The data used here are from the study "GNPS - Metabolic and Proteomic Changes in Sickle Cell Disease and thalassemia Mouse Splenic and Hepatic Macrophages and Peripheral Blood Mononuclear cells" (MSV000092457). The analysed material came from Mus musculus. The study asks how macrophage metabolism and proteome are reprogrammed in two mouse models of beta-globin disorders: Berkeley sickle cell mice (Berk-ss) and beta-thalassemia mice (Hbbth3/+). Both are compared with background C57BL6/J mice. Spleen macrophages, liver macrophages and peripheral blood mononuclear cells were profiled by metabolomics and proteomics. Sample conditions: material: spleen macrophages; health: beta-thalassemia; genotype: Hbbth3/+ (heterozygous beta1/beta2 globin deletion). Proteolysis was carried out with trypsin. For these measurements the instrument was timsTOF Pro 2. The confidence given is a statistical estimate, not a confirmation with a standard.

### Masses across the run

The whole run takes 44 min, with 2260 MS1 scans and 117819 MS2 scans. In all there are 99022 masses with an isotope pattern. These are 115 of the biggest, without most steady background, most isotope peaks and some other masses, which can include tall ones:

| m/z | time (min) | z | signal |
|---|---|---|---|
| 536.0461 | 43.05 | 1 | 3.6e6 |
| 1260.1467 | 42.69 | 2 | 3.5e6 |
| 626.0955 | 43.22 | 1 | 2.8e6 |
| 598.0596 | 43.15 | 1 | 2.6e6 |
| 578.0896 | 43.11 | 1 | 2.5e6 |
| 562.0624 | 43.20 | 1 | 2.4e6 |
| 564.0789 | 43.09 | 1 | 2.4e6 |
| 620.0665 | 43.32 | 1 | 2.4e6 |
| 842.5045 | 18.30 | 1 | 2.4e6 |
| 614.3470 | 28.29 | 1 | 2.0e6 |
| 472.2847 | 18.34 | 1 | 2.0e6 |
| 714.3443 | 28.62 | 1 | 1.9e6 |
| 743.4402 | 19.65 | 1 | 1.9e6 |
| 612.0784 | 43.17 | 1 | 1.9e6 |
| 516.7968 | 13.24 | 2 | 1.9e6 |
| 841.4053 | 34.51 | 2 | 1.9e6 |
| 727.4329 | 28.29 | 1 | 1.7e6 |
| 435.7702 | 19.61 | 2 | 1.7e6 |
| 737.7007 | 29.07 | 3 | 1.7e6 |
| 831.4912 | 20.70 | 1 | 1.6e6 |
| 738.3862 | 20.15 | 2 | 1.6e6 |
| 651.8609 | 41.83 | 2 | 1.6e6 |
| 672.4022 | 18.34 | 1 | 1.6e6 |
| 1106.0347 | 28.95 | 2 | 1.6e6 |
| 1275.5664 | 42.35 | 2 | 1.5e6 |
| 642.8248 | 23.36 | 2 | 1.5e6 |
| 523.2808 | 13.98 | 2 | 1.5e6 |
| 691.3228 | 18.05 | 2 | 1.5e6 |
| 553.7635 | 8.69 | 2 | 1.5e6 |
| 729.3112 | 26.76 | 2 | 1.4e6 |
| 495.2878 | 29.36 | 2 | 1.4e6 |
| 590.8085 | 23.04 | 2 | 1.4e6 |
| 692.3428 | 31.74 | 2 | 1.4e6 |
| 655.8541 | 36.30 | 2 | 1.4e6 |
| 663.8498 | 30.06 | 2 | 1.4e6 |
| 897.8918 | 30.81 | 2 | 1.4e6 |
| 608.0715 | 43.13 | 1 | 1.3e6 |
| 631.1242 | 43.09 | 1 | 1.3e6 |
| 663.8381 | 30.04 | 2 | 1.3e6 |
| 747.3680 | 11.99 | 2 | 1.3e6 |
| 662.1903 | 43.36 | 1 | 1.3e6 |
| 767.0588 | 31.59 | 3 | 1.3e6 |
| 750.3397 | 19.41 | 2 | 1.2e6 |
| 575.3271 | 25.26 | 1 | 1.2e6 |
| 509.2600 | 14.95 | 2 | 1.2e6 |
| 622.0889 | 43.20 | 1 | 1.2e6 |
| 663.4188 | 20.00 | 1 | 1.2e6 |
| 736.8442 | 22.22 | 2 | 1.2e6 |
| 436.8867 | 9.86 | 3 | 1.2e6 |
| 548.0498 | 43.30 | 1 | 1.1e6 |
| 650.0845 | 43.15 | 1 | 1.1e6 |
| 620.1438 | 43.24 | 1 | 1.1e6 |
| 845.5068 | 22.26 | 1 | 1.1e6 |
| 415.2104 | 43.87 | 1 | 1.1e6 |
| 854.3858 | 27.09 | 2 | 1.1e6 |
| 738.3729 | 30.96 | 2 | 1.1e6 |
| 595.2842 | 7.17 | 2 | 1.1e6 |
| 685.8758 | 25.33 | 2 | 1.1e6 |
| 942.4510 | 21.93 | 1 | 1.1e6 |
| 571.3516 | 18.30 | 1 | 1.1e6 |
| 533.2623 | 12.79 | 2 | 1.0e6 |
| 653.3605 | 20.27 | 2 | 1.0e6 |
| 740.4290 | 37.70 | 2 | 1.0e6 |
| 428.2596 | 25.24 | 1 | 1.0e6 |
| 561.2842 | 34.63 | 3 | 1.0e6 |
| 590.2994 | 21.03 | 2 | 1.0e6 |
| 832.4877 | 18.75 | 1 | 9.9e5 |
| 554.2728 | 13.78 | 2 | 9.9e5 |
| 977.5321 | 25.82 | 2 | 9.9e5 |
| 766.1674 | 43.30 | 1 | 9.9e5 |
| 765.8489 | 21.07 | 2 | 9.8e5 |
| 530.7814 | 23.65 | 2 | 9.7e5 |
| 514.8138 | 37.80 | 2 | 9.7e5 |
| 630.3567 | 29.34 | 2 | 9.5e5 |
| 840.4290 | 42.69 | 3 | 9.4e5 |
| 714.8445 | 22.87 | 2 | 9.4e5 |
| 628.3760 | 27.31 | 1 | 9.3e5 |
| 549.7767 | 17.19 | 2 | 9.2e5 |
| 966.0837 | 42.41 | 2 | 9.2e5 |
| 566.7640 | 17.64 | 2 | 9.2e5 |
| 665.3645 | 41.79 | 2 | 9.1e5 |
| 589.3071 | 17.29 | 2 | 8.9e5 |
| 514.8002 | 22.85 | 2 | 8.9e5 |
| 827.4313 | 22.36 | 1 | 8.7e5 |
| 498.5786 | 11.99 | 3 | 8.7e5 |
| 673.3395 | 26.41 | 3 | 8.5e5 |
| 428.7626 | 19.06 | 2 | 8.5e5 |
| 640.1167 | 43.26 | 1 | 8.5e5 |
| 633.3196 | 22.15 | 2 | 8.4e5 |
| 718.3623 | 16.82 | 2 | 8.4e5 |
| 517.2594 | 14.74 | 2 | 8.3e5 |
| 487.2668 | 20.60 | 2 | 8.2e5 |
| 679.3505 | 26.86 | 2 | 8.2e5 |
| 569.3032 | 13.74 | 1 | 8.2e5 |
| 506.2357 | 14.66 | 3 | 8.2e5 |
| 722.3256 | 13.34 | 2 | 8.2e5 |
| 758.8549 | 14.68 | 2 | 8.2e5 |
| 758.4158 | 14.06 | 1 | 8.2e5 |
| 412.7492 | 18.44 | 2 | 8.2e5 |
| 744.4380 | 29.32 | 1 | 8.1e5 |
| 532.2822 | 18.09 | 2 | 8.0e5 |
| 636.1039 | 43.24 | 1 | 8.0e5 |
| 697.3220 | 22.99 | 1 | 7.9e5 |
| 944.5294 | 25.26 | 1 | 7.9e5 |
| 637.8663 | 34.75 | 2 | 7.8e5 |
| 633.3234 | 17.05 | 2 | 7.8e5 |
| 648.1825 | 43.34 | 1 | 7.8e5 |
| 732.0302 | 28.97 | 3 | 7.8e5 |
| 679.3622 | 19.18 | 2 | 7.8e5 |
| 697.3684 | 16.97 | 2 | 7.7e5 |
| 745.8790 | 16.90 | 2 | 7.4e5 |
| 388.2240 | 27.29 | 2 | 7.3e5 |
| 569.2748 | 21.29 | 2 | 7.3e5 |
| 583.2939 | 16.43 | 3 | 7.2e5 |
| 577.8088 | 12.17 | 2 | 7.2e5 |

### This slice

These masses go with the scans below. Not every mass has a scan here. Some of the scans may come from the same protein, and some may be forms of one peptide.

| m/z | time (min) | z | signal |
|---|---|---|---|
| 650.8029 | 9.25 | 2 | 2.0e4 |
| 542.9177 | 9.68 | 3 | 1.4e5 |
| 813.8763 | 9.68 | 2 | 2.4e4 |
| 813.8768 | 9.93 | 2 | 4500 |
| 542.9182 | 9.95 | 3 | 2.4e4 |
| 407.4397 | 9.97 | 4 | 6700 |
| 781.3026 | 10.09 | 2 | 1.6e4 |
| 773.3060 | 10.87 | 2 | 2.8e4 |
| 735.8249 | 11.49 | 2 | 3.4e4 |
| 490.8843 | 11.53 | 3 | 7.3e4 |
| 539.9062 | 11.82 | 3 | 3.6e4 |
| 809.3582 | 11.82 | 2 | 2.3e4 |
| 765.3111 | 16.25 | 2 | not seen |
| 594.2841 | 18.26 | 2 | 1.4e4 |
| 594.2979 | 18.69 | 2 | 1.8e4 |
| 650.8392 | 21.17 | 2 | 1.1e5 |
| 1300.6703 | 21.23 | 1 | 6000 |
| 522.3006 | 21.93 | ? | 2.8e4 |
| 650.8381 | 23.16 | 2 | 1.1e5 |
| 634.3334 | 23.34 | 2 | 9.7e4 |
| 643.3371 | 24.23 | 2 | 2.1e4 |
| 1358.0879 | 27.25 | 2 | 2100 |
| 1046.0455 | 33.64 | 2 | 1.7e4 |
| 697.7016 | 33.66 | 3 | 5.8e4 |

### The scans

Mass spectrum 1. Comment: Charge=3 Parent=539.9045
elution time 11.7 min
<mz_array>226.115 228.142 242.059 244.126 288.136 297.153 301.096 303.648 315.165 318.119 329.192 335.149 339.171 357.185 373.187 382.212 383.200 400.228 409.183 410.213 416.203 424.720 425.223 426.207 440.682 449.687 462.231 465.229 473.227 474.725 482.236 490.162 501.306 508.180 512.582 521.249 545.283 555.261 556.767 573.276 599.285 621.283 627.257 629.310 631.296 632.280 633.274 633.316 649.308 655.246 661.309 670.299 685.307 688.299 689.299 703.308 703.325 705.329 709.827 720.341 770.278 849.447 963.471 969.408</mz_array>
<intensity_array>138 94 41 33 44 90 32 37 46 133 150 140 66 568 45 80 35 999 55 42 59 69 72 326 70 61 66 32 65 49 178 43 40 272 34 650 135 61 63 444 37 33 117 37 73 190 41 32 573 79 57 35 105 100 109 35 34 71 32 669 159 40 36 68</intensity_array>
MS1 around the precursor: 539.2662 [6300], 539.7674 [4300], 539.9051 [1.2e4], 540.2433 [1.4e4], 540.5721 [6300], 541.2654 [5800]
Peptide call: RAEC(+47.98)FDKAQSVC(+57.02)R (prob. 0.90)
Source protein: Bone marrow proteoglycan (Prg2, Q61878)
Fragment matches: b2 228.142, internal-DK 244.126, internal-DKA 315.165, y2-NH3 318.119, a3 329.192, y2 335.149, b3-H2O 339.171, b3 357.185, y7-NH3 2+ 416.203, y7 2+ 424.720, y7 2+ iso1 425.223, b7-H2O 2+ 440.682, b7 2+ 449.687, internal-FDKA 462.231, y8-H2O 2+ 473.227, y8 2+ 482.236, b4-H2O 490.162, b4 508.180, y4 521.249, a5 627.257, y5-H2O 631.296, y5-NH3 632.280, b11-H2O 2+ 633.274, y5 649.308, b5 655.246, y6-NH3 703.325, y6 720.341, b6 770.278, y8 963.471, b8 969.408

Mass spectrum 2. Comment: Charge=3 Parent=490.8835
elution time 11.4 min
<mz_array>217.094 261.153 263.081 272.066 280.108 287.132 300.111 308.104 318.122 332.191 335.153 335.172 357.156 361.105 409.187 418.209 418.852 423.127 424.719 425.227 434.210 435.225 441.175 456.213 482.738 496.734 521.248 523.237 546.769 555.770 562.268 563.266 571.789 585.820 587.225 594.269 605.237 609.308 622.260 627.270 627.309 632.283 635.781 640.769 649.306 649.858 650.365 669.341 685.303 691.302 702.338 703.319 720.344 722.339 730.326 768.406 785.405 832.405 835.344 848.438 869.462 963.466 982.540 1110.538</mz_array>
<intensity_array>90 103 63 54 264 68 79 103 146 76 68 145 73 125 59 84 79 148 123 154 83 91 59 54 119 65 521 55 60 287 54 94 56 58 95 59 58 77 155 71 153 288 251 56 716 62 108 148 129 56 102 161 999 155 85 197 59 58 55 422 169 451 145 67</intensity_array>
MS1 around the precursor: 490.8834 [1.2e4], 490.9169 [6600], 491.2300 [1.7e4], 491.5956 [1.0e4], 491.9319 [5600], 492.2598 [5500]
Against scan 1, the neutral mass is about 147.06 Da lighter. Shared peaks include scan 1's y4, y5, y6, y7 2+ and y8.
Peptide call: AEC(+57.02)FDKAQSVC(+57.02)R (prob. 0.99)
Source protein: Bone marrow proteoglycan (Prg2, Q61878)
Fragment matches: internal-C(+57.02)F-CO 280.108, internal-AQS 287.132, internal-C(+57.02)F 308.104, y2-NH3 318.122, y7 2+ 424.719, y4 521.248, y9-H2O 2+ 546.769, y9 2+ 555.770, y10-NH3 2+ 627.270, y5-NH3 632.283, y10 2+ 635.781, y5 649.306, y11-H2O 2+ 691.302, y6-H2O 702.338, y6-NH3 703.319, y6 720.344, y7 848.438, y8 963.466, y9 1110.538

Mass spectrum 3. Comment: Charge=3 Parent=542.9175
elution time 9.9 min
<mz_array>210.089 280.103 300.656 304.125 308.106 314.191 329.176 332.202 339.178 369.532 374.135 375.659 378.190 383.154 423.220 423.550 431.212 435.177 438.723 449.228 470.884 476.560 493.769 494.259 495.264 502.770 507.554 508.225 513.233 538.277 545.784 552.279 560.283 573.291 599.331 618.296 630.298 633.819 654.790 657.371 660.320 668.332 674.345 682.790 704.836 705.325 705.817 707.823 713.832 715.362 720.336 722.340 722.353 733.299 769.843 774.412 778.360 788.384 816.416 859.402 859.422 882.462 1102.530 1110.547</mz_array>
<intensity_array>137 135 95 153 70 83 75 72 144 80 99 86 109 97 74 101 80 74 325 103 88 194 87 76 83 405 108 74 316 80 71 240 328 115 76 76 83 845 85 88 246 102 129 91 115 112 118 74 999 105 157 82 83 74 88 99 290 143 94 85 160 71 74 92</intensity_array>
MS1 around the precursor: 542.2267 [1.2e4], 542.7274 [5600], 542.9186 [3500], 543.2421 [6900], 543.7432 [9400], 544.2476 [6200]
Compared with scan 2, this peptide measures about 156.10 Da heavier. Moved by the same mass, divided by the ion's charge: scan 2's y7 2+ to 502.770 (y8 2+ here), y9 2+ to 633.819 (y10 2+ here), y10 2+ to 713.832 (y11 2+ here).
Peptide call: AEC(+57.02)FDKAQSVC(+57.02)RR (prob. 0.99)
Source protein: Bone marrow proteoglycan (Prg2, Q61878)
Fragment matches: internal-C(+57.02)F 308.106, y2-NH3 314.191, y5 2+ 339.178, y7 2+ 438.723, y8-H2O 2+ 493.769, y8-NH3 2+ 494.259, y8 2+ 502.770, y9 2+ 560.283, y4-NH3 573.291, y10 2+ 633.819, y5-NH3 660.320, y11-NH3 2+ 705.325, y11 2+ 713.832, b6-H2O 733.299, y12-NH3 2+ 769.843, y12 2+ 778.360, y6-NH3 788.384, y7-NH3 859.422, y9-NH3 1102.530

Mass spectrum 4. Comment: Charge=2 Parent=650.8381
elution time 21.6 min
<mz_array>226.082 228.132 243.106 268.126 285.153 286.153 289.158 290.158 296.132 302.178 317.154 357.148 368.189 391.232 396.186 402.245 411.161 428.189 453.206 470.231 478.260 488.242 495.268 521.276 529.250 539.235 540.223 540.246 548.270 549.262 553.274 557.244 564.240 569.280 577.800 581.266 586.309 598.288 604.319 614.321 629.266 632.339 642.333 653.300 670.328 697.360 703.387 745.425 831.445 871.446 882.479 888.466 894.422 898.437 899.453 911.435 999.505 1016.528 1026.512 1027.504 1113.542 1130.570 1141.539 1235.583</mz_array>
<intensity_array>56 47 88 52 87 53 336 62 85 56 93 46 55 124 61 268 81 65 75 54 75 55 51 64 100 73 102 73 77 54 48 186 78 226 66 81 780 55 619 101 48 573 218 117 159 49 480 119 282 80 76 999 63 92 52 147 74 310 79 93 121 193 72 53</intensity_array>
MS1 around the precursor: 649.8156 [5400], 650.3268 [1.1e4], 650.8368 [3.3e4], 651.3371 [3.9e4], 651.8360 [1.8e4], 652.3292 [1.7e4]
Peptide call: GINQGQVW(+15.99)IGGR (prob. 0.90)
Source protein: Bone marrow proteoglycan (Prg2, Q61878)
Fragment matches: internal-IN 228.132, internal-NQ 243.106, b3-NH3 268.126, b3 285.153, y3 289.158, b4-NH3 396.186, y4 402.245, internal-NQGQ 428.189, b5-NH3 453.206, b5 470.231, b6-NH3 581.266, b6 598.288, y5 604.319, precursor-NH3 2+ 642.333, b7 697.360, y6 703.387, y7 831.445, y8-NH3 871.446, y8 888.466, y9-NH3 999.505, y9 1016.528, y10-NH3 1113.542, y10 1130.570

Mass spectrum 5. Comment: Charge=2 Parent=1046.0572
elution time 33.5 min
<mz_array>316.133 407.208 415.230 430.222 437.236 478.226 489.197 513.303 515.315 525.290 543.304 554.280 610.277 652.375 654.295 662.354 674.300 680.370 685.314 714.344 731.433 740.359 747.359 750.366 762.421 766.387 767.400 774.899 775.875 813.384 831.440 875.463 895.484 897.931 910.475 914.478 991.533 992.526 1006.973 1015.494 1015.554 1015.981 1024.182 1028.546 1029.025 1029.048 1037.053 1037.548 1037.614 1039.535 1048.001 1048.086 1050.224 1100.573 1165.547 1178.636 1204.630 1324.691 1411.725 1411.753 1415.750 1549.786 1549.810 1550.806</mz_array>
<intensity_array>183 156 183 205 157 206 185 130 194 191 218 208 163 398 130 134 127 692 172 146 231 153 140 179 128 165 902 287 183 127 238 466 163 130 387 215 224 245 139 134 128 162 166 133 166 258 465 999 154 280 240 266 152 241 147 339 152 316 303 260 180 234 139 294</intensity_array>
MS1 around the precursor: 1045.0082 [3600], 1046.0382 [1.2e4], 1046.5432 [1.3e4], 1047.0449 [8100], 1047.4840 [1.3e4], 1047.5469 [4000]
Peptide call: GTLASIHSFSVNFGIQSAVR (prob. 0.90)
Source protein: Bone marrow proteoglycan (Prg2, Q61878)
Fragment matches: y4-NH3 415.230, b5 430.222, a6 515.315, b6 543.304, a7 652.375, b7-H2O 662.354, b7 680.370, b15 2+ 766.387, b8 767.400, y14 2+ 774.899, y15 2+ 831.440, y17 2+ 910.475, b9 914.478, y9 991.533, precursor-H2O 2+ 1037.053, precursor-NH3 2+ 1037.548, b11 1100.573, y12 1324.691, y13 1411.725

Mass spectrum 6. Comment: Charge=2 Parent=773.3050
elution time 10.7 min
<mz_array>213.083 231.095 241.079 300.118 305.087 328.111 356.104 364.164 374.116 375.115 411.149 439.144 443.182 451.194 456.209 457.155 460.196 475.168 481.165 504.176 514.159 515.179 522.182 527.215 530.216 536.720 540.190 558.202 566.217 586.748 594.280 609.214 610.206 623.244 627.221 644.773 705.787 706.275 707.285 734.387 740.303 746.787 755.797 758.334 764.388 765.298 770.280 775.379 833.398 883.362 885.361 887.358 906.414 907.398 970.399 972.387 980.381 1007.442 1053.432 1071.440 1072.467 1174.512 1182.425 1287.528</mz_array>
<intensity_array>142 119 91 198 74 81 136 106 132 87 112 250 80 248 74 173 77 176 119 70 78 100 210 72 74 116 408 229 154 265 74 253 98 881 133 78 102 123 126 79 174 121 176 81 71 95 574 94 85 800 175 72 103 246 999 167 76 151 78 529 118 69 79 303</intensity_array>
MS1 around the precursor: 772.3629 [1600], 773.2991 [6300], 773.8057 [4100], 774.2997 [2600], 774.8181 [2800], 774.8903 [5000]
Peptide call: EEDTTSLM(+15.99)GDSGC(+57.02)K (prob. 0.99)
Source protein: Bone marrow proteoglycan (Prg2, Q61878)
Fragment matches: a2 231.095, b2-H2O 241.079, b3-H2O 356.104, y3 364.164, b3 374.116, y4 451.194, b4-H2O 457.155, b4 475.168, y10-H2O 2+ 527.215, b5-H2O 558.202, y5 566.217, y11 2+ 586.748, y6 623.244, y7-CH4SO 706.275, b7-H2O 758.334, y7 770.280, y8 883.362, y9 970.399, b9 980.381, y10-CH4SO 1007.442, y10-H2O 1053.432, y10 1071.440, b11 1182.425, y12 1287.528

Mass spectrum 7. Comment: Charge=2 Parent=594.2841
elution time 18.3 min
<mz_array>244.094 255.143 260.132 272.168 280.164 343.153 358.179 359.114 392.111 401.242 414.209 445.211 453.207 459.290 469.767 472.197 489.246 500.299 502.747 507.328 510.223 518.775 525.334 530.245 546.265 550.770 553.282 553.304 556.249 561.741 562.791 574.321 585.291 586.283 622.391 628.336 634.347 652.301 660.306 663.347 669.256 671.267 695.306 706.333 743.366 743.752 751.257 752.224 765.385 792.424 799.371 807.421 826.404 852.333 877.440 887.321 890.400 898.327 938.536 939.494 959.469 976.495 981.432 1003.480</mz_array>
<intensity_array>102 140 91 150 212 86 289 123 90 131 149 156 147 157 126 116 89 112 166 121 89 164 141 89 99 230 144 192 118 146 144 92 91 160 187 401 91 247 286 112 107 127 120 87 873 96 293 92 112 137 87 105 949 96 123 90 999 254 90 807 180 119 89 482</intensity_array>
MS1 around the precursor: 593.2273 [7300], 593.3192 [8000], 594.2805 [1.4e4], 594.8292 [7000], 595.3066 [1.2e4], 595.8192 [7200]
Peptide call: SPLM(+15.99)DENLPR (prob. 0.99)
Source protein: Bone marrow proteoglycan (Prg2, Q61878)
Fragment matches: y2-NH3 255.143, y2 272.168, b3-H2O 280.164, internal-PLM(+15.99) 358.179, internal-M(+15.99)DE 392.111, b4 445.211, y9-CH4SO 2+ 518.775, y9 2+ 550.770, y5 628.336, b6-H2O 671.267, y6 743.366, y7-CH4SO 826.404, y7 890.400, y8 1003.480

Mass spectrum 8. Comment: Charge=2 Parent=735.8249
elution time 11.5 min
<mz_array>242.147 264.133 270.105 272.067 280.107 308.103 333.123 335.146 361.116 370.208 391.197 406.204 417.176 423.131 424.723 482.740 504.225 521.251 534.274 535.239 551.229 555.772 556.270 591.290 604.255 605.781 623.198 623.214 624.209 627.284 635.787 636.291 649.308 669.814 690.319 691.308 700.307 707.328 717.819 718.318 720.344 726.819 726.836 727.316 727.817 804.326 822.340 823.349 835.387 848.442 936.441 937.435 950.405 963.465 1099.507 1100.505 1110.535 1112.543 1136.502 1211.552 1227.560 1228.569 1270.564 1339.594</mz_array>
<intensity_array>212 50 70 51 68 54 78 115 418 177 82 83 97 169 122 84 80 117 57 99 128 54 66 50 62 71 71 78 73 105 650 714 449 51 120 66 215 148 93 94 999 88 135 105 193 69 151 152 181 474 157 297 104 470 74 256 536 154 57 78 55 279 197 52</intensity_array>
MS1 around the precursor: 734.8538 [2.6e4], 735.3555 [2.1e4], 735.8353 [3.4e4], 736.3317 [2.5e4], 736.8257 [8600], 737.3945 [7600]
Same neutral mass as scan 2, at another charge and at about the same time. Shared peaks include that scan's y5, y6, y7, y7 2+, y8, y9, y9 2+ and y10 2+.
Peptide call: AEC(+57.02)FDKAQSVC(+57.02)R (prob. 0.99)
Source protein: Bone marrow proteoglycan (Prg2, Q61878)
Fragment matches: internal-C(+57.02)F 308.103, a3 333.123, y2 335.146, b3 361.116, internal-FDK 391.197, internal-C(+57.02)FD 423.131, y7 2+ 424.723, y4-NH3 504.225, y4 521.251, internal-C(+57.02)FDK 551.229, y9 2+ 555.772, y9 2+ iso1 556.270, b5 623.214, y10 2+ 635.787, y5 649.308, y11-H2O 2+ 691.308, y11 2+ 700.307, y6 720.344, precursor-H2O 2+ 726.819, precursor-NH3 2+ 727.316, b7-H2O 804.326, b7 822.340, b7 iso1 823.349, y7 848.442, b8 950.405, y8 963.465, y9 1110.535, b10 1136.502, y10 1270.564
Probable second peptide in the scan: LQQYTQATESSGR [z=2] - b3 370.208, y4 406.204, y6 636.291, y7 707.328, y8 835.387, y9 936.441, y10 1099.507, y11 1227.560

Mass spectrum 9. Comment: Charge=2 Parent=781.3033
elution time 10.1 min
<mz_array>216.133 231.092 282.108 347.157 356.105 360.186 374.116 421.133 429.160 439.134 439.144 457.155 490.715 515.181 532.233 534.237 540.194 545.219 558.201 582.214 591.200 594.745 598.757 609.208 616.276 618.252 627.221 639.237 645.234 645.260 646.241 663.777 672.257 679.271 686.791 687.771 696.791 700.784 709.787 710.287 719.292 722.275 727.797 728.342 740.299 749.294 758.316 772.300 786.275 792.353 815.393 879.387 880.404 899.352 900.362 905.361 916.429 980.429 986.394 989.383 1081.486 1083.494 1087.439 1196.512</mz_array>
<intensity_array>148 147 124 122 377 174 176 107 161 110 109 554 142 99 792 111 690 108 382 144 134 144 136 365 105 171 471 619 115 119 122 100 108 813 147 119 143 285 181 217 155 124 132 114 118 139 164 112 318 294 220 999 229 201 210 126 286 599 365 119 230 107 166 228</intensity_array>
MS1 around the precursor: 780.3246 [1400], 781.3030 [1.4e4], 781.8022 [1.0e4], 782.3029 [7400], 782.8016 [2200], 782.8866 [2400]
Peptide call: EEDTTSLM(+31.99)GDSGC(+57.02)K (prob. 0.35); alternatively anything else (prob. 0.65)
Source protein: Bone marrow proteoglycan (Prg2, Q61878), if the peptide is right
Fragment matches: b3-H2O 356.105, b3 374.116, b4-H2O 457.155, b5-H2O 558.201, y11 2+ 594.745, b6-H2O 645.234, b7-H2O 758.316, precursor-H2O 2+ 772.300, y7 786.275, y8 899.352, y8 iso1 900.362, y9 986.394, y10 1087.439

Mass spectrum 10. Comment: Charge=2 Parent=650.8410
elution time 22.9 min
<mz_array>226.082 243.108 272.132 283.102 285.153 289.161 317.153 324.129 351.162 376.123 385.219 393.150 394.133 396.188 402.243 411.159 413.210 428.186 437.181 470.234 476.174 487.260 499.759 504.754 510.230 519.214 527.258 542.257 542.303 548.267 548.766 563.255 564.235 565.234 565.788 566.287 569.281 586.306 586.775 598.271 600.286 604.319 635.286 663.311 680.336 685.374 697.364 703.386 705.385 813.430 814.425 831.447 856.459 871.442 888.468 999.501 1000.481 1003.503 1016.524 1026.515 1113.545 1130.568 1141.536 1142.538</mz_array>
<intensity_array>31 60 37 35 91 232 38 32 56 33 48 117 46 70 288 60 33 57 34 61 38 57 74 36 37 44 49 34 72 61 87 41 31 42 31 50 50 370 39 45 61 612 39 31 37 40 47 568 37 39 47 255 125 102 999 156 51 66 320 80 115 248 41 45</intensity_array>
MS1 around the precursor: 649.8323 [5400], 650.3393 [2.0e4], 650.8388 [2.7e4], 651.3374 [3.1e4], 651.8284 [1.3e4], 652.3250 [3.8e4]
Same precursor as scan 4. Recurring here: scan 4's y3, y4, y5, y6, y7, y8, y9 and y10.
Peptide call: GINQGQVW(+15.99)IGGR (prob. 0.90)
Source protein: Bone marrow proteoglycan (Prg2, Q61878)
Fragment matches: internal-NQ 243.108, y3-NH3 272.132, b3 285.153, y3 289.161, y4-NH3 385.219, b4-NH3 396.188, y4 402.243, b4 413.210, internal-NQGQ 428.186, b5 470.234, y10 2+ 565.788, y5 604.319, b7-NH3 680.336, b7 697.364, y6 703.386, y7-NH3 814.425, y7 831.447, y8-NH3 871.442, y8 888.468, y9-NH3 999.501, y9 1016.524, y10-NH3 1113.545, y10 1130.568

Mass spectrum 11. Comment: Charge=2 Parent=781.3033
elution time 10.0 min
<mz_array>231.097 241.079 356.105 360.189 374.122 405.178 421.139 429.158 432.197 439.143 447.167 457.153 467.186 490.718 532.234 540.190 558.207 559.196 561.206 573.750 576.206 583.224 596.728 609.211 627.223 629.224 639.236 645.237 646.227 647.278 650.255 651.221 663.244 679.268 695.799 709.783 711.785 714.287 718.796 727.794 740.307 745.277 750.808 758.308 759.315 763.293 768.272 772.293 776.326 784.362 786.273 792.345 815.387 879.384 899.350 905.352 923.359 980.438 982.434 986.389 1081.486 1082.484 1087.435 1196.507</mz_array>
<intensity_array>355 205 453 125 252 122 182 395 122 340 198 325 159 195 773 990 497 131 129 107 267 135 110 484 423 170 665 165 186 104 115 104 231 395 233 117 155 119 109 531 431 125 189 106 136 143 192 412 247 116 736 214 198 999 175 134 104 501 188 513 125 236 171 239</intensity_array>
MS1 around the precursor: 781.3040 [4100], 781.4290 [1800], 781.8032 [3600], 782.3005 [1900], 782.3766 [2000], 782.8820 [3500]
Peptide call: EEDTTSLM(+31.99)GDSGC(+57.02)K (prob. 0.35); alternatively anything else (prob. 0.65)
Source protein: Bone marrow proteoglycan (Prg2, Q61878), if the peptide is right
Fragment matches: a2 231.097, b2-H2O 241.079, b3-H2O 356.105, b3 374.122, internal-EDTT 447.167, b4-H2O 457.153, b5-H2O 558.207, b5 576.206, b6-H2O 645.237, b6 663.244, b7-H2O 758.308, precursor-H2O 2+ 772.293, b7 776.326, y7 786.273, y8 899.350, y9 986.389, y10 1087.435

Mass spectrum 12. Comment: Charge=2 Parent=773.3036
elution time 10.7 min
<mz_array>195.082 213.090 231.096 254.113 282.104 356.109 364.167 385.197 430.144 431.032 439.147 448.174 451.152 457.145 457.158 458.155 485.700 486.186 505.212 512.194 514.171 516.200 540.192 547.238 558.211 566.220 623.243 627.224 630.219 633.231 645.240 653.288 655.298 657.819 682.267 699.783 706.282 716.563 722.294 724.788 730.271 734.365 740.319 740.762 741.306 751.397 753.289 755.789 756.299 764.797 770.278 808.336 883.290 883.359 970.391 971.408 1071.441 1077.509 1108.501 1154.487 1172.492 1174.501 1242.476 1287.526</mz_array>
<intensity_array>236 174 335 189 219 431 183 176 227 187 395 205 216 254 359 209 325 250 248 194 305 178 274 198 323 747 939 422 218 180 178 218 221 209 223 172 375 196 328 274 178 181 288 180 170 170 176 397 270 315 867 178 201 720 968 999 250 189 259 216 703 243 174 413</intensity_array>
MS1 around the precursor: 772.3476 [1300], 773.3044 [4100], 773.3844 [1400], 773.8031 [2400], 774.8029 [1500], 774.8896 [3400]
The same precursor as scan 6 and at about the same time. Shared peaks include scan 6's y3, y5, y6, y7, y8, y9, y10 and y12.
Peptide call: EEDTTSLM(+15.99)GDSGC(+57.02)K (prob. 0.99)
Source protein: Bone marrow proteoglycan (Prg2, Q61878)
Fragment matches: a2 231.096, b3-H2O 356.109, y3 364.167, b4-H2O 457.158, y9 2+ 485.700, b5-H2O 558.211, y5 566.220, y6 623.243, b6-H2O 645.240, y13-H2O 2+ 699.783, y7-CH4SO 706.282, precursor-CH4SO 2+ 741.306, precursor-NH3 2+ 764.797, y7 770.278, y8 883.359, y9 970.391, y10 1071.441, y11-H2O 1154.487, y11 1172.492, y12 1287.526

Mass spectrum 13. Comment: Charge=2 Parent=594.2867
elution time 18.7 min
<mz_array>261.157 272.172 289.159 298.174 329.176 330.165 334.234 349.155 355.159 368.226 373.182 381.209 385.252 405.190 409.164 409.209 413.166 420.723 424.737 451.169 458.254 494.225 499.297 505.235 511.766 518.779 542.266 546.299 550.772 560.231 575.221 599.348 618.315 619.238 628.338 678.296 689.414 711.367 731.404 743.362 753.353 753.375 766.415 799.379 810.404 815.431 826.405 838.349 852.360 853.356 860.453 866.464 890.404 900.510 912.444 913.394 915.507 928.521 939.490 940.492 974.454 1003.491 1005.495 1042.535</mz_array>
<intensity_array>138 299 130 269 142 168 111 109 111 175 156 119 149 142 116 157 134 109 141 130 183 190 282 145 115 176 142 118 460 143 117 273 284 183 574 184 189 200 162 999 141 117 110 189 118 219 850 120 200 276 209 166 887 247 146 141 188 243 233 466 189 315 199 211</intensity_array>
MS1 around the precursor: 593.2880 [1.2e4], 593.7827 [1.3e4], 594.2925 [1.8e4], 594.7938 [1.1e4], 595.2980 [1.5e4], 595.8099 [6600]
The same precursor as scan 7 and at about the same time. The peaks in common include that scan's y2, y5, y6, y7, y8 and y9 2+.
Peptide call: SPLM(+15.99)DENLPR (prob. 0.99)
Source protein: Bone marrow proteoglycan (Prg2, Q61878)
Fragment matches: y2 272.172, b3 298.174, y3-NH3 368.226, b4-CH4SO 381.209, y3 385.252, y4 499.297, y9-NH3 2+ 542.266, y9 2+ 550.772, b5 560.231, y5 628.338, y6 743.362, y7-CH4SO 826.405, y7 890.404, y8-CH4SO 939.490, y8 1003.491

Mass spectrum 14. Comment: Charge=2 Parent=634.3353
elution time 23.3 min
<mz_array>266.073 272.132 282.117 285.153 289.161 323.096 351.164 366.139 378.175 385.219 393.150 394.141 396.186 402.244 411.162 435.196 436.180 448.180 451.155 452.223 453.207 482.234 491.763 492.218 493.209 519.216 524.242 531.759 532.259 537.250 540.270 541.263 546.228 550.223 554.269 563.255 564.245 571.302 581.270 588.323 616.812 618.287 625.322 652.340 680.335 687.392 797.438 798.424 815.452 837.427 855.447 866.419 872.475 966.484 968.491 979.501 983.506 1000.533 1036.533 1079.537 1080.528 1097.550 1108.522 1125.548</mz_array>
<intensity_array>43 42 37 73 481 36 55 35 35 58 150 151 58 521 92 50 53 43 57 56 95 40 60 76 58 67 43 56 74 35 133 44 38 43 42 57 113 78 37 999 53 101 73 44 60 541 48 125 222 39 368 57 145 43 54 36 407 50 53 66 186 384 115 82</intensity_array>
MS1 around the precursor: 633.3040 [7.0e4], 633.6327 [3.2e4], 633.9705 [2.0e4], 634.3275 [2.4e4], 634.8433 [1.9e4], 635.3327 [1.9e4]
Against scan 4, the neutral mass is about 33.01 Da lighter. Shared peaks include scan 4's b3, y3 and y4. Moved by the same mass: that scan's y9 to 983.506, y10 to 1097.550.
Peptide call: GINQ(-17.03)GQVWIGGR (prob. 0.65); alternatively GIN(-17.03)QGQVWIGGR (prob. 0.05); alternatively anything else (prob. 0.30)
The fragments leave the site open.
Source protein: Bone marrow proteoglycan (Prg2, Q61878), if the peptide is right
Fragment matches under the best match: y3-NH3 272.132, b3 285.153, y3 289.161, b4-H2O 378.175, y4-NH3 385.219, b4 396.186, y4 402.244, internal-NQ(-17.03)GQ 411.162, b5-H2O 435.196, b5-NH3 436.180, b5 453.207, b6-H2O 563.255, b6-NH3 564.245, y5-NH3 571.302, b6 581.270, y5 588.323, precursor-H2O 2+ 625.322, a7 652.340, b7 680.335, y6 687.392, y7-NH3 798.424, y7 815.452, y8-NH3 855.447, b8 866.419, y8 872.475, y9-NH3 966.484, b9 979.501, y9 983.506, b10 1036.533, y10-NH3 1080.528, y10 1097.550

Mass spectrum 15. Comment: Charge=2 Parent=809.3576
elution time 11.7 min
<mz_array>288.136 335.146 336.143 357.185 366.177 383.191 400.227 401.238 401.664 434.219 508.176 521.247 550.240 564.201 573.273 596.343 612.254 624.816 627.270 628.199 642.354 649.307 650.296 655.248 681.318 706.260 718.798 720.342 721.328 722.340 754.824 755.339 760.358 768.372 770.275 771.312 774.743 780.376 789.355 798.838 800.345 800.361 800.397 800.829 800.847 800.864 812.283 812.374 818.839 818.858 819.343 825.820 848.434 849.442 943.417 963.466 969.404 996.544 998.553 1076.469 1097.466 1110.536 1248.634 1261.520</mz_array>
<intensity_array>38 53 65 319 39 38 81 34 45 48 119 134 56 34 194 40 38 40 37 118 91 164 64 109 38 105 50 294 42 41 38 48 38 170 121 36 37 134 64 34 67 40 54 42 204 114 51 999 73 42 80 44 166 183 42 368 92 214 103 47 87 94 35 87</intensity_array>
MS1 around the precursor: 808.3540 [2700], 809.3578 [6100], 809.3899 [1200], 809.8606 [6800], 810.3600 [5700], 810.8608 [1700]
The same neutral mass as scan 1, at another charge and at about the same time. Recurring here: that scan's b5, b6, b8, y2, y4, y5, y6 and y8.
Peptide call: RAEC(+47.98)FDKAQSVC(+57.02)R (prob. 0.90)
Source protein: Bone marrow proteoglycan (Prg2, Q61878)
Fragment matches: y2 335.146, b3 357.185, y3 434.219, b4 508.176, y4 521.247, y5 649.307, b5 655.248, y6 720.342, b6 770.275, precursor-H2O 2+ 800.361, precursor-NH3 2+ 800.847, y7 848.434, y8 963.466, b8 969.404, b9 1097.466, y9 1110.536, y10 1261.520

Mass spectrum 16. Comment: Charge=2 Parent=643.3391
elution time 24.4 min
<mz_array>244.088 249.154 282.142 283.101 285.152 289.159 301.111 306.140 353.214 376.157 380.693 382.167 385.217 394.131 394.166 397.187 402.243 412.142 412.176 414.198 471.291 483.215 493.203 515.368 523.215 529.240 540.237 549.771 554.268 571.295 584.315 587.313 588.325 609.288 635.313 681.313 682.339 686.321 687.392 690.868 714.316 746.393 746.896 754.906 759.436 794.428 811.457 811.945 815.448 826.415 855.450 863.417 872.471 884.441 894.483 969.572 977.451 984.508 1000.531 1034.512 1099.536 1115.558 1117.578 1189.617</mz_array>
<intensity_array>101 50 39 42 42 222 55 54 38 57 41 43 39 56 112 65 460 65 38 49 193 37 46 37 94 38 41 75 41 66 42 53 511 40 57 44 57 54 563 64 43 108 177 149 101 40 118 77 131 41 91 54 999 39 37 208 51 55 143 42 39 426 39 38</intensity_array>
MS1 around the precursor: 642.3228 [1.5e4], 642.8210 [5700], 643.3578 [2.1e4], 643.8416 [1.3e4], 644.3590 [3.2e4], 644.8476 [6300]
Against scan 4, the neutral mass is about 15.00 Da lighter. Shared peaks include scan 4's y3 and y4. Shifted by that mass: scan 4's y10 to 1115.558.
Peptide call: GIN(+0.98)QGQVWIGGR (prob. 0.95)
Source protein: Bone marrow proteoglycan (Prg2, Q61878)
Fragment matches: y3 289.159, internal-N(+0.98)QG 301.111, y4-NH3 385.217, y4 402.243, b4 414.198, y10-NH3 2+ 549.771, y5-NH3 571.295, y5 588.325, b7-NH3 681.313, y6 687.392, y7 815.448, y8-NH3 855.450, y8 872.471, y9 1000.531, y10 1115.558

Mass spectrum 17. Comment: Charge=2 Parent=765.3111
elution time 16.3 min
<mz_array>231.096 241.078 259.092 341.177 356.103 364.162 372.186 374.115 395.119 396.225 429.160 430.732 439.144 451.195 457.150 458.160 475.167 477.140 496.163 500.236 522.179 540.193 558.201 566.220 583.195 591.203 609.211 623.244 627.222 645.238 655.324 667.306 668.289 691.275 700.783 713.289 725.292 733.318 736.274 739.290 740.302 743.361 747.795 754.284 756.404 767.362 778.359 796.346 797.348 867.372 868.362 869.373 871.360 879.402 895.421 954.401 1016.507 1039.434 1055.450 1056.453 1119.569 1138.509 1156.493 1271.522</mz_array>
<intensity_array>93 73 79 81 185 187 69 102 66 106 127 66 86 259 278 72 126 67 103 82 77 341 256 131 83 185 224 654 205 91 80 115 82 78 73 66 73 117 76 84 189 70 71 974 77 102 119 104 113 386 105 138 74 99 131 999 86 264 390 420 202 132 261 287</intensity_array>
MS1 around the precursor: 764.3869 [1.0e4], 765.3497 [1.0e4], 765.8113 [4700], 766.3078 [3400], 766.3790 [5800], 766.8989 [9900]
Compared with scan 12, this peptide measures about 15.98 Da lighter. Shared peaks include scan 12's y3, y5 and y6. Moved by the same mass: scan 12's y7 to 754.284, y8 to 867.372, y9 to 954.401, y10 to 1055.450, y11 to 1156.493.
Peptide call: EEDTTSLMGDSGC(+57.02)K (prob. 0.99)
Source protein: Bone marrow proteoglycan (Prg2, Q61878)
Fragment matches: a2 231.096, b2-H2O 241.078, b2 259.092, b3-H2O 356.103, y3 364.162, b3 374.115, y4 451.195, b4-H2O 457.150, b4 475.167, b5-H2O 558.201, y5 566.220, y6 623.244, b6-H2O 645.238, y13 2+ 700.783, y7-H2O 736.274, y7 754.284, y8 867.372, y9 954.401, y10 1055.450, y10 iso1 1056.453, y11 1156.493, y12 1271.522

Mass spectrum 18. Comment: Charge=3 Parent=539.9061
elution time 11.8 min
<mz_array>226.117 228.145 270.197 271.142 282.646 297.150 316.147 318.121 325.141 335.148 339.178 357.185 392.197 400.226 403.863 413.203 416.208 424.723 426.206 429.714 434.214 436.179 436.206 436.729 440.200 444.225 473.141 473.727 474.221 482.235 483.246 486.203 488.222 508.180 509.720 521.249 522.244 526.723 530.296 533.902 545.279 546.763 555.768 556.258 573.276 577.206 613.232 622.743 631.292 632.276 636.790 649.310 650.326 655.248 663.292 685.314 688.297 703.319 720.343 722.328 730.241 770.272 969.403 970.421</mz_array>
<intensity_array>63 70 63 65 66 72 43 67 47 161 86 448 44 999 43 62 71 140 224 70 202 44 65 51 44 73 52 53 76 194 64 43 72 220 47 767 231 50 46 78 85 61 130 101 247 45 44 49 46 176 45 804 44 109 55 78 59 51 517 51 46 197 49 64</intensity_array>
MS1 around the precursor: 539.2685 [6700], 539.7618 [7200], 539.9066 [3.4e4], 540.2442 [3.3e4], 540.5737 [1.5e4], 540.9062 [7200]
The same neutral mass as scan 15, at another charge and at about the same time. Recurring here: that scan's b5, b6, b8, y2, y3, y4, y5 and y6.
Peptide call: RAEC(+47.98)FDKAQSVC(+57.02)R (prob. 0.90)
Source protein: Bone marrow proteoglycan (Prg2, Q61878)
Fragment matches: b2 228.145, y5-H2O 2+ 316.147, y2-NH3 318.121, y2 335.148, b3-H2O 339.178, b3 357.185, y7-NH3 2+ 416.208, y7 2+ 424.723, y3 434.214, y8-NH3 2+ 473.727, y8 2+ 482.235, b4 508.180, y4 521.249, precursor-H2O 3+ 533.902, y9-H2O 2+ 546.763, y9 2+ 555.768, y5-H2O 631.292, y5-NH3 632.276, y5 649.310, b5 655.248, y6-NH3 703.319, y6 720.343, b6 770.272, b8 969.403

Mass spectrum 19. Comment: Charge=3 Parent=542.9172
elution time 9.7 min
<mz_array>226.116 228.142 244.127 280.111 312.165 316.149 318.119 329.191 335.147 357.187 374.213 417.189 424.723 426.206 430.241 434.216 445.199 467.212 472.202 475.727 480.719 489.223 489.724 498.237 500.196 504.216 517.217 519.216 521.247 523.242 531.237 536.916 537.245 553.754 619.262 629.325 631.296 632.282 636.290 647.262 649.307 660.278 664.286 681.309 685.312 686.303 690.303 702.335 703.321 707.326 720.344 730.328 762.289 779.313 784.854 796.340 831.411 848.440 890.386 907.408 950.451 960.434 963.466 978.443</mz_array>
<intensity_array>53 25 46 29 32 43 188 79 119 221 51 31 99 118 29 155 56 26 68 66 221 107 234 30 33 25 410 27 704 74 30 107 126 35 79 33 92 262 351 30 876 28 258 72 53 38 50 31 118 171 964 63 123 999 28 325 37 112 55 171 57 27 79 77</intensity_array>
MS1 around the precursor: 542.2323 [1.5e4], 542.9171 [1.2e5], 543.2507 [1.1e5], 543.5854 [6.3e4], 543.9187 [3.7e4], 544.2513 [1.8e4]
Compared with scan 15, this peptide measures about 9.03 Da heavier. Recurring here: that scan's b3, y2, y3, y4, y5, y6, y7 and y8. Moved by the same mass: that scan's b4 to 517.217, b5 to 664.286, b6 to 779.313, b8 to 978.443.
Peptide call: RAEC(+57.02)FDKAQSVC(+57.02)R (prob. 0.99)
Source protein: Bone marrow proteoglycan (Prg2, Q61878)
Fragment matches: b2 228.142, internal-DK 244.127, y5-H2O 2+ 316.149, y2-NH3 318.119, a3 329.191, y2 335.147, b3 357.187, y3-NH3 417.189, y7 2+ 424.723, y3 434.216, b7-H2O 2+ 445.199, b8-H2O 2+ 480.719, a4 489.223, b8 2+ 489.724, b4-NH3 500.196, b4 517.217, y4 521.247, precursor-H2O 3+ 536.916, precursor-NH3 3+ 537.245, b9 2+ 553.754, y5-H2O 631.296, y5-NH3 632.282, a5 636.290, b5-NH3 647.262, y5 649.307, b5 664.286, y6-H2O 702.335, y6-NH3 703.321, y6 720.344, b6-NH3 762.289, b6 779.313, y7-NH3 831.411, y7 848.440, b7-NH3 890.386, b7 907.408, a8 950.451, b8-H2O 960.434, y8 963.466, b8 978.443

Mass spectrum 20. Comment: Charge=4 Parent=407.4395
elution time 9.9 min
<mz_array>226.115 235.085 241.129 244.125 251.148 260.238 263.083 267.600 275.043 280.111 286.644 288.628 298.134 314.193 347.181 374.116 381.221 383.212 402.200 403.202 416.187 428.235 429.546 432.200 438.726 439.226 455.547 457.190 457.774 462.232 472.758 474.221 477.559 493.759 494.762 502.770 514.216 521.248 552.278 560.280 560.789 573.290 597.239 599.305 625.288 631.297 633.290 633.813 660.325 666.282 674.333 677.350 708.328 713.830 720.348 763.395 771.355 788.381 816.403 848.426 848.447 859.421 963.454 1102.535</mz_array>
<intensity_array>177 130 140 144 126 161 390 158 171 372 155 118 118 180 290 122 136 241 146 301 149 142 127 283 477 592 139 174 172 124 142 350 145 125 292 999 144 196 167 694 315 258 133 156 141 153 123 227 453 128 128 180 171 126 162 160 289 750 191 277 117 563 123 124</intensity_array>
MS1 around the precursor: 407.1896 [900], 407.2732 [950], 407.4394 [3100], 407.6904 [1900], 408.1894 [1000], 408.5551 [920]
The same neutral mass as scan 3, at another charge and at about the same time. Shared peaks include scan 3's y7 2+, y8 2+, y9 2+, y10 2+ and y11 2+.
Peptide call: AEC(+57.02)FDKAQSVC(+57.02)RR (prob. 0.99)
Source protein: Bone marrow proteoglycan (Prg2, Q61878)
Fragment matches: y2-NH3 314.193, y6 2+ 403.202, y7 2+ 438.726, internal-FDKA 462.232, y3-NH3 474.221, y8-H2O 2+ 493.759, y8 2+ 502.770, y9 2+ 560.280, y4-NH3 573.290, y10 2+ 633.813, y5-NH3 660.325, y5 677.350, y11 2+ 713.830, y6-NH3 788.381, y7-NH3 859.421, y9-NH3 1102.535

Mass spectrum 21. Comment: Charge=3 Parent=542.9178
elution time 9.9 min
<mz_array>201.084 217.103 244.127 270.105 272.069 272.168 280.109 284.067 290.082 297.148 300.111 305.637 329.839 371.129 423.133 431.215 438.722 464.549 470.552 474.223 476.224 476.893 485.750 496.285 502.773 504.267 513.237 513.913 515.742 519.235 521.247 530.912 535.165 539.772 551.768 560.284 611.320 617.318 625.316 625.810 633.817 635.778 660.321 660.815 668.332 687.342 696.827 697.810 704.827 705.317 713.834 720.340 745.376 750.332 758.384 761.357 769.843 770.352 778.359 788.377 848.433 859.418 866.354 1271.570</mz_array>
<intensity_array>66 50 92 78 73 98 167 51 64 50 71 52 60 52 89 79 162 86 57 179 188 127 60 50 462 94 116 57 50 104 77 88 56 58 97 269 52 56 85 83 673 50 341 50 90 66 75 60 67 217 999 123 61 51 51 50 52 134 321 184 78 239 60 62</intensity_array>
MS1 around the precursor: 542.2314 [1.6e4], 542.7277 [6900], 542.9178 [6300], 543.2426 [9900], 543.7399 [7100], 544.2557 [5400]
Same precursor as scan 3 and at about the same time. The peaks in common include that scan's y7 2+, y8 2+, y9 2+, y10 2+, y11 2+ and y12 2+.
Peptide call: AEC(+57.02)FDKAQSVC(+57.02)RR (prob. 0.99)
Source protein: Bone marrow proteoglycan (Prg2, Q61878)
Fragment matches: b2 201.084, internal-DK 244.127, internal-C(+57.02)FD 423.133, y7 2+ 438.722, y3-NH3 474.223, y11 3+ 476.224, y8 2+ 502.773, y12 3+ 519.235, y9-NH3 2+ 551.768, y9 2+ 560.284, y10-NH3 2+ 625.316, y10 2+ 633.817, y5-NH3 660.321, y11-H2O 2+ 704.827, y11-NH3 2+ 705.317, y11 2+ 713.834, y12-NH3 2+ 769.843, y12 2+ 778.359, y6-NH3 788.377, y7-NH3 859.418

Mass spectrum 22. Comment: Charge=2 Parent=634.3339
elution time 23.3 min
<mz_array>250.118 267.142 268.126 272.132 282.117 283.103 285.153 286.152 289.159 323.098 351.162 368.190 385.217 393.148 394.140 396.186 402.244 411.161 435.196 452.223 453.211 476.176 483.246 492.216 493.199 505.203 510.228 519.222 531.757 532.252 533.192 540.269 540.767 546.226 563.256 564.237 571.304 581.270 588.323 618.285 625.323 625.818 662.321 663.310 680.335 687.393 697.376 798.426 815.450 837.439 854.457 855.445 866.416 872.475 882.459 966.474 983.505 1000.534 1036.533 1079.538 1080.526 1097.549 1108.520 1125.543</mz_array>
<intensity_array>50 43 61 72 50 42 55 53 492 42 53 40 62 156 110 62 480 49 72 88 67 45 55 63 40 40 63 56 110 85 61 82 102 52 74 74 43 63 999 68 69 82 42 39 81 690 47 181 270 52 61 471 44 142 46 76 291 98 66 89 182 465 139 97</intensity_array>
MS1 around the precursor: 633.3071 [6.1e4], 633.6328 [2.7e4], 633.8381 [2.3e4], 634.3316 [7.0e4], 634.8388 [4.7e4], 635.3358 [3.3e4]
Peptide call: GINQ(-17.03)GQVWIGGR (prob. 0.40); alternatively GIN(-17.03)QGQVWIGGR (prob. 0.30); alternatively anything else (prob. 0.30)
The fragments leave the site open.
Source protein: Bone marrow proteoglycan (Prg2, Q61878), if the peptide is right
Fragment matches under the best match: b3-H2O 267.142, b3-NH3 268.126, y3-NH3 272.132, internal-NQ(-17.03)G 283.103, b3 285.153, internal-VW 286.152, y3 289.159, a4 368.190, y4-NH3 385.217, b4 396.186, y4 402.244, internal-NQ(-17.03)GQ 411.161, b5-H2O 435.196, b5 453.211, y10-NH3 2+ 540.767, b6-H2O 563.256, b6-NH3 564.237, y5-NH3 571.304, b6 581.270, y5 588.323, precursor-H2O 2+ 625.323, precursor-NH3 2+ 625.818, b7-H2O 662.321, b7-NH3 663.310, b7 680.335, y6 687.393, y7-NH3 798.426, y7 815.450, y8-NH3 855.445, b8 866.416, y8 872.475, y9-NH3 966.474, y9 983.505, b10 1036.533, y10-NH3 1080.526, y10 1097.549

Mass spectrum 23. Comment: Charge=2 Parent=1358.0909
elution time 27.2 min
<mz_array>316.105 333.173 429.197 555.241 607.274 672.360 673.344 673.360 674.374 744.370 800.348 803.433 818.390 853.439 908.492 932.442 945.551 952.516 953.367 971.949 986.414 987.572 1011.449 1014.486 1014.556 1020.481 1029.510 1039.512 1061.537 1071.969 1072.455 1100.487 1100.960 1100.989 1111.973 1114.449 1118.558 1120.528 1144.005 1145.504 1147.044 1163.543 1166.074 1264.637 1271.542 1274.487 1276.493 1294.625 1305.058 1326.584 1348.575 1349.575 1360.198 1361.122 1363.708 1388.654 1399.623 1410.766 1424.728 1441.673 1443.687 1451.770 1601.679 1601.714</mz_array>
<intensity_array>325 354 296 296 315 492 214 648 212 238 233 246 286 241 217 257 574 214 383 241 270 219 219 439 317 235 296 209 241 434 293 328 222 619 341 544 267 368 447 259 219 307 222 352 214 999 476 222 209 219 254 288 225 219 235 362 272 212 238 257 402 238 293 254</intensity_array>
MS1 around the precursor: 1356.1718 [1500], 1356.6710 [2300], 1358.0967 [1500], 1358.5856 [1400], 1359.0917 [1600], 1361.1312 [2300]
Peptide call: DAEISGPEGEEC(+57.02)PPGEELM(+15.99)PLEGEK (prob. 0.90)
Source protein: Bone marrow proteoglycan (Prg2, Q61878)
Fragment matches: y3 333.173, b4 429.197, b6-H2O 555.241, y6 672.360, y9 1061.537, y19 2+ 1071.969, y20 2+ 1100.487, y20 2+ iso1 1100.989, b11 1114.449, y21 2+ 1144.005, b12 1274.487, precursor-NH3 2+ 1349.575, y13 1441.673, y14 1601.714

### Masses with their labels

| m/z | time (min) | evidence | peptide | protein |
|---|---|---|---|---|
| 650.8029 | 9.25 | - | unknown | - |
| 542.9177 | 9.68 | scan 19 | RAEC(+57.02)FDKAQSVC(+57.02)R | Prg2 |
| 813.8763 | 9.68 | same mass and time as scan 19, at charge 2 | RAEC(+57.02)FDKAQSVC(+57.02)R | Prg2 |
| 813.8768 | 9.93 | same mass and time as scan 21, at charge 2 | AEC(+57.02)FDKAQSVC(+57.02)RR | Prg2 |
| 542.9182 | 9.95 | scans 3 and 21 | AEC(+57.02)FDKAQSVC(+57.02)RR | Prg2 |
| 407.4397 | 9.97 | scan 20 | AEC(+57.02)FDKAQSVC(+57.02)RR | Prg2 |
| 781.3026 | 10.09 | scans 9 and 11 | EEDTTSLM(+31.99)GDSGC(+57.02)K (only a guess) | Prg2, if the peptide is right |
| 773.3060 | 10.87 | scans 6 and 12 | EEDTTSLM(+15.99)GDSGC(+57.02)K | Prg2 |
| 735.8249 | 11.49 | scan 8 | AEC(+57.02)FDKAQSVC(+57.02)R | Prg2 |
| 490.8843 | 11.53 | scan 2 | AEC(+57.02)FDKAQSVC(+57.02)R | Prg2 |
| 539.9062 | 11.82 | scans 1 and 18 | RAEC(+47.98)FDKAQSVC(+57.02)R | Prg2 |
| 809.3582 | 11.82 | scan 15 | RAEC(+47.98)FDKAQSVC(+57.02)R | Prg2 |
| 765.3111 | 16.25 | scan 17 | EEDTTSLMGDSGC(+57.02)K | Prg2 |
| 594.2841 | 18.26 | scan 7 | SPLM(+15.99)DENLPR | Prg2 |
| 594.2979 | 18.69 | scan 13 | SPLM(+15.99)DENLPR | Prg2 |
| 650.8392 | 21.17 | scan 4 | GINQGQVW(+15.99)IGGR | Prg2 |
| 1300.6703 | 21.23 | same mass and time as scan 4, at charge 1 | GINQGQVW(+15.99)IGGR | Prg2 |
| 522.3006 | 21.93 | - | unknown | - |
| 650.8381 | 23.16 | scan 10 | GINQGQVW(+15.99)IGGR | Prg2 |
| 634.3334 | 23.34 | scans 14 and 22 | GINQ(-17.03)GQVWIGGR (uncertain) | Prg2, if the peptide is right |
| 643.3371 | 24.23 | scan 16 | GIN(+0.98)QGQVWIGGR | Prg2 |
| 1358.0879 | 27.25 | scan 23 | DAEISGPEGEEC(+57.02)PPGEELM(+15.99)PLEGEK | Prg2 |
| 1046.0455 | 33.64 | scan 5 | GTLASIHSFSVNFGIQSAVR | Prg2 |
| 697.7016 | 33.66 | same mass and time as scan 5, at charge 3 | GTLASIHSFSVNFGIQSAVR | Prg2 |

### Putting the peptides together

- Scans 1, 2, 3, 4, 5, 6, 7, 8, 10, 12, 13, 15, 16, 17, 18, 19, 20, 21 and 23: 8 peptides of Bone marrow proteoglycan (Prg2, Q61878). These scans cover residues 28-62, 93-106, 115-128 and 132-163 of its 223 residues. Scans 9, 11, 14 and 22 may belong here too.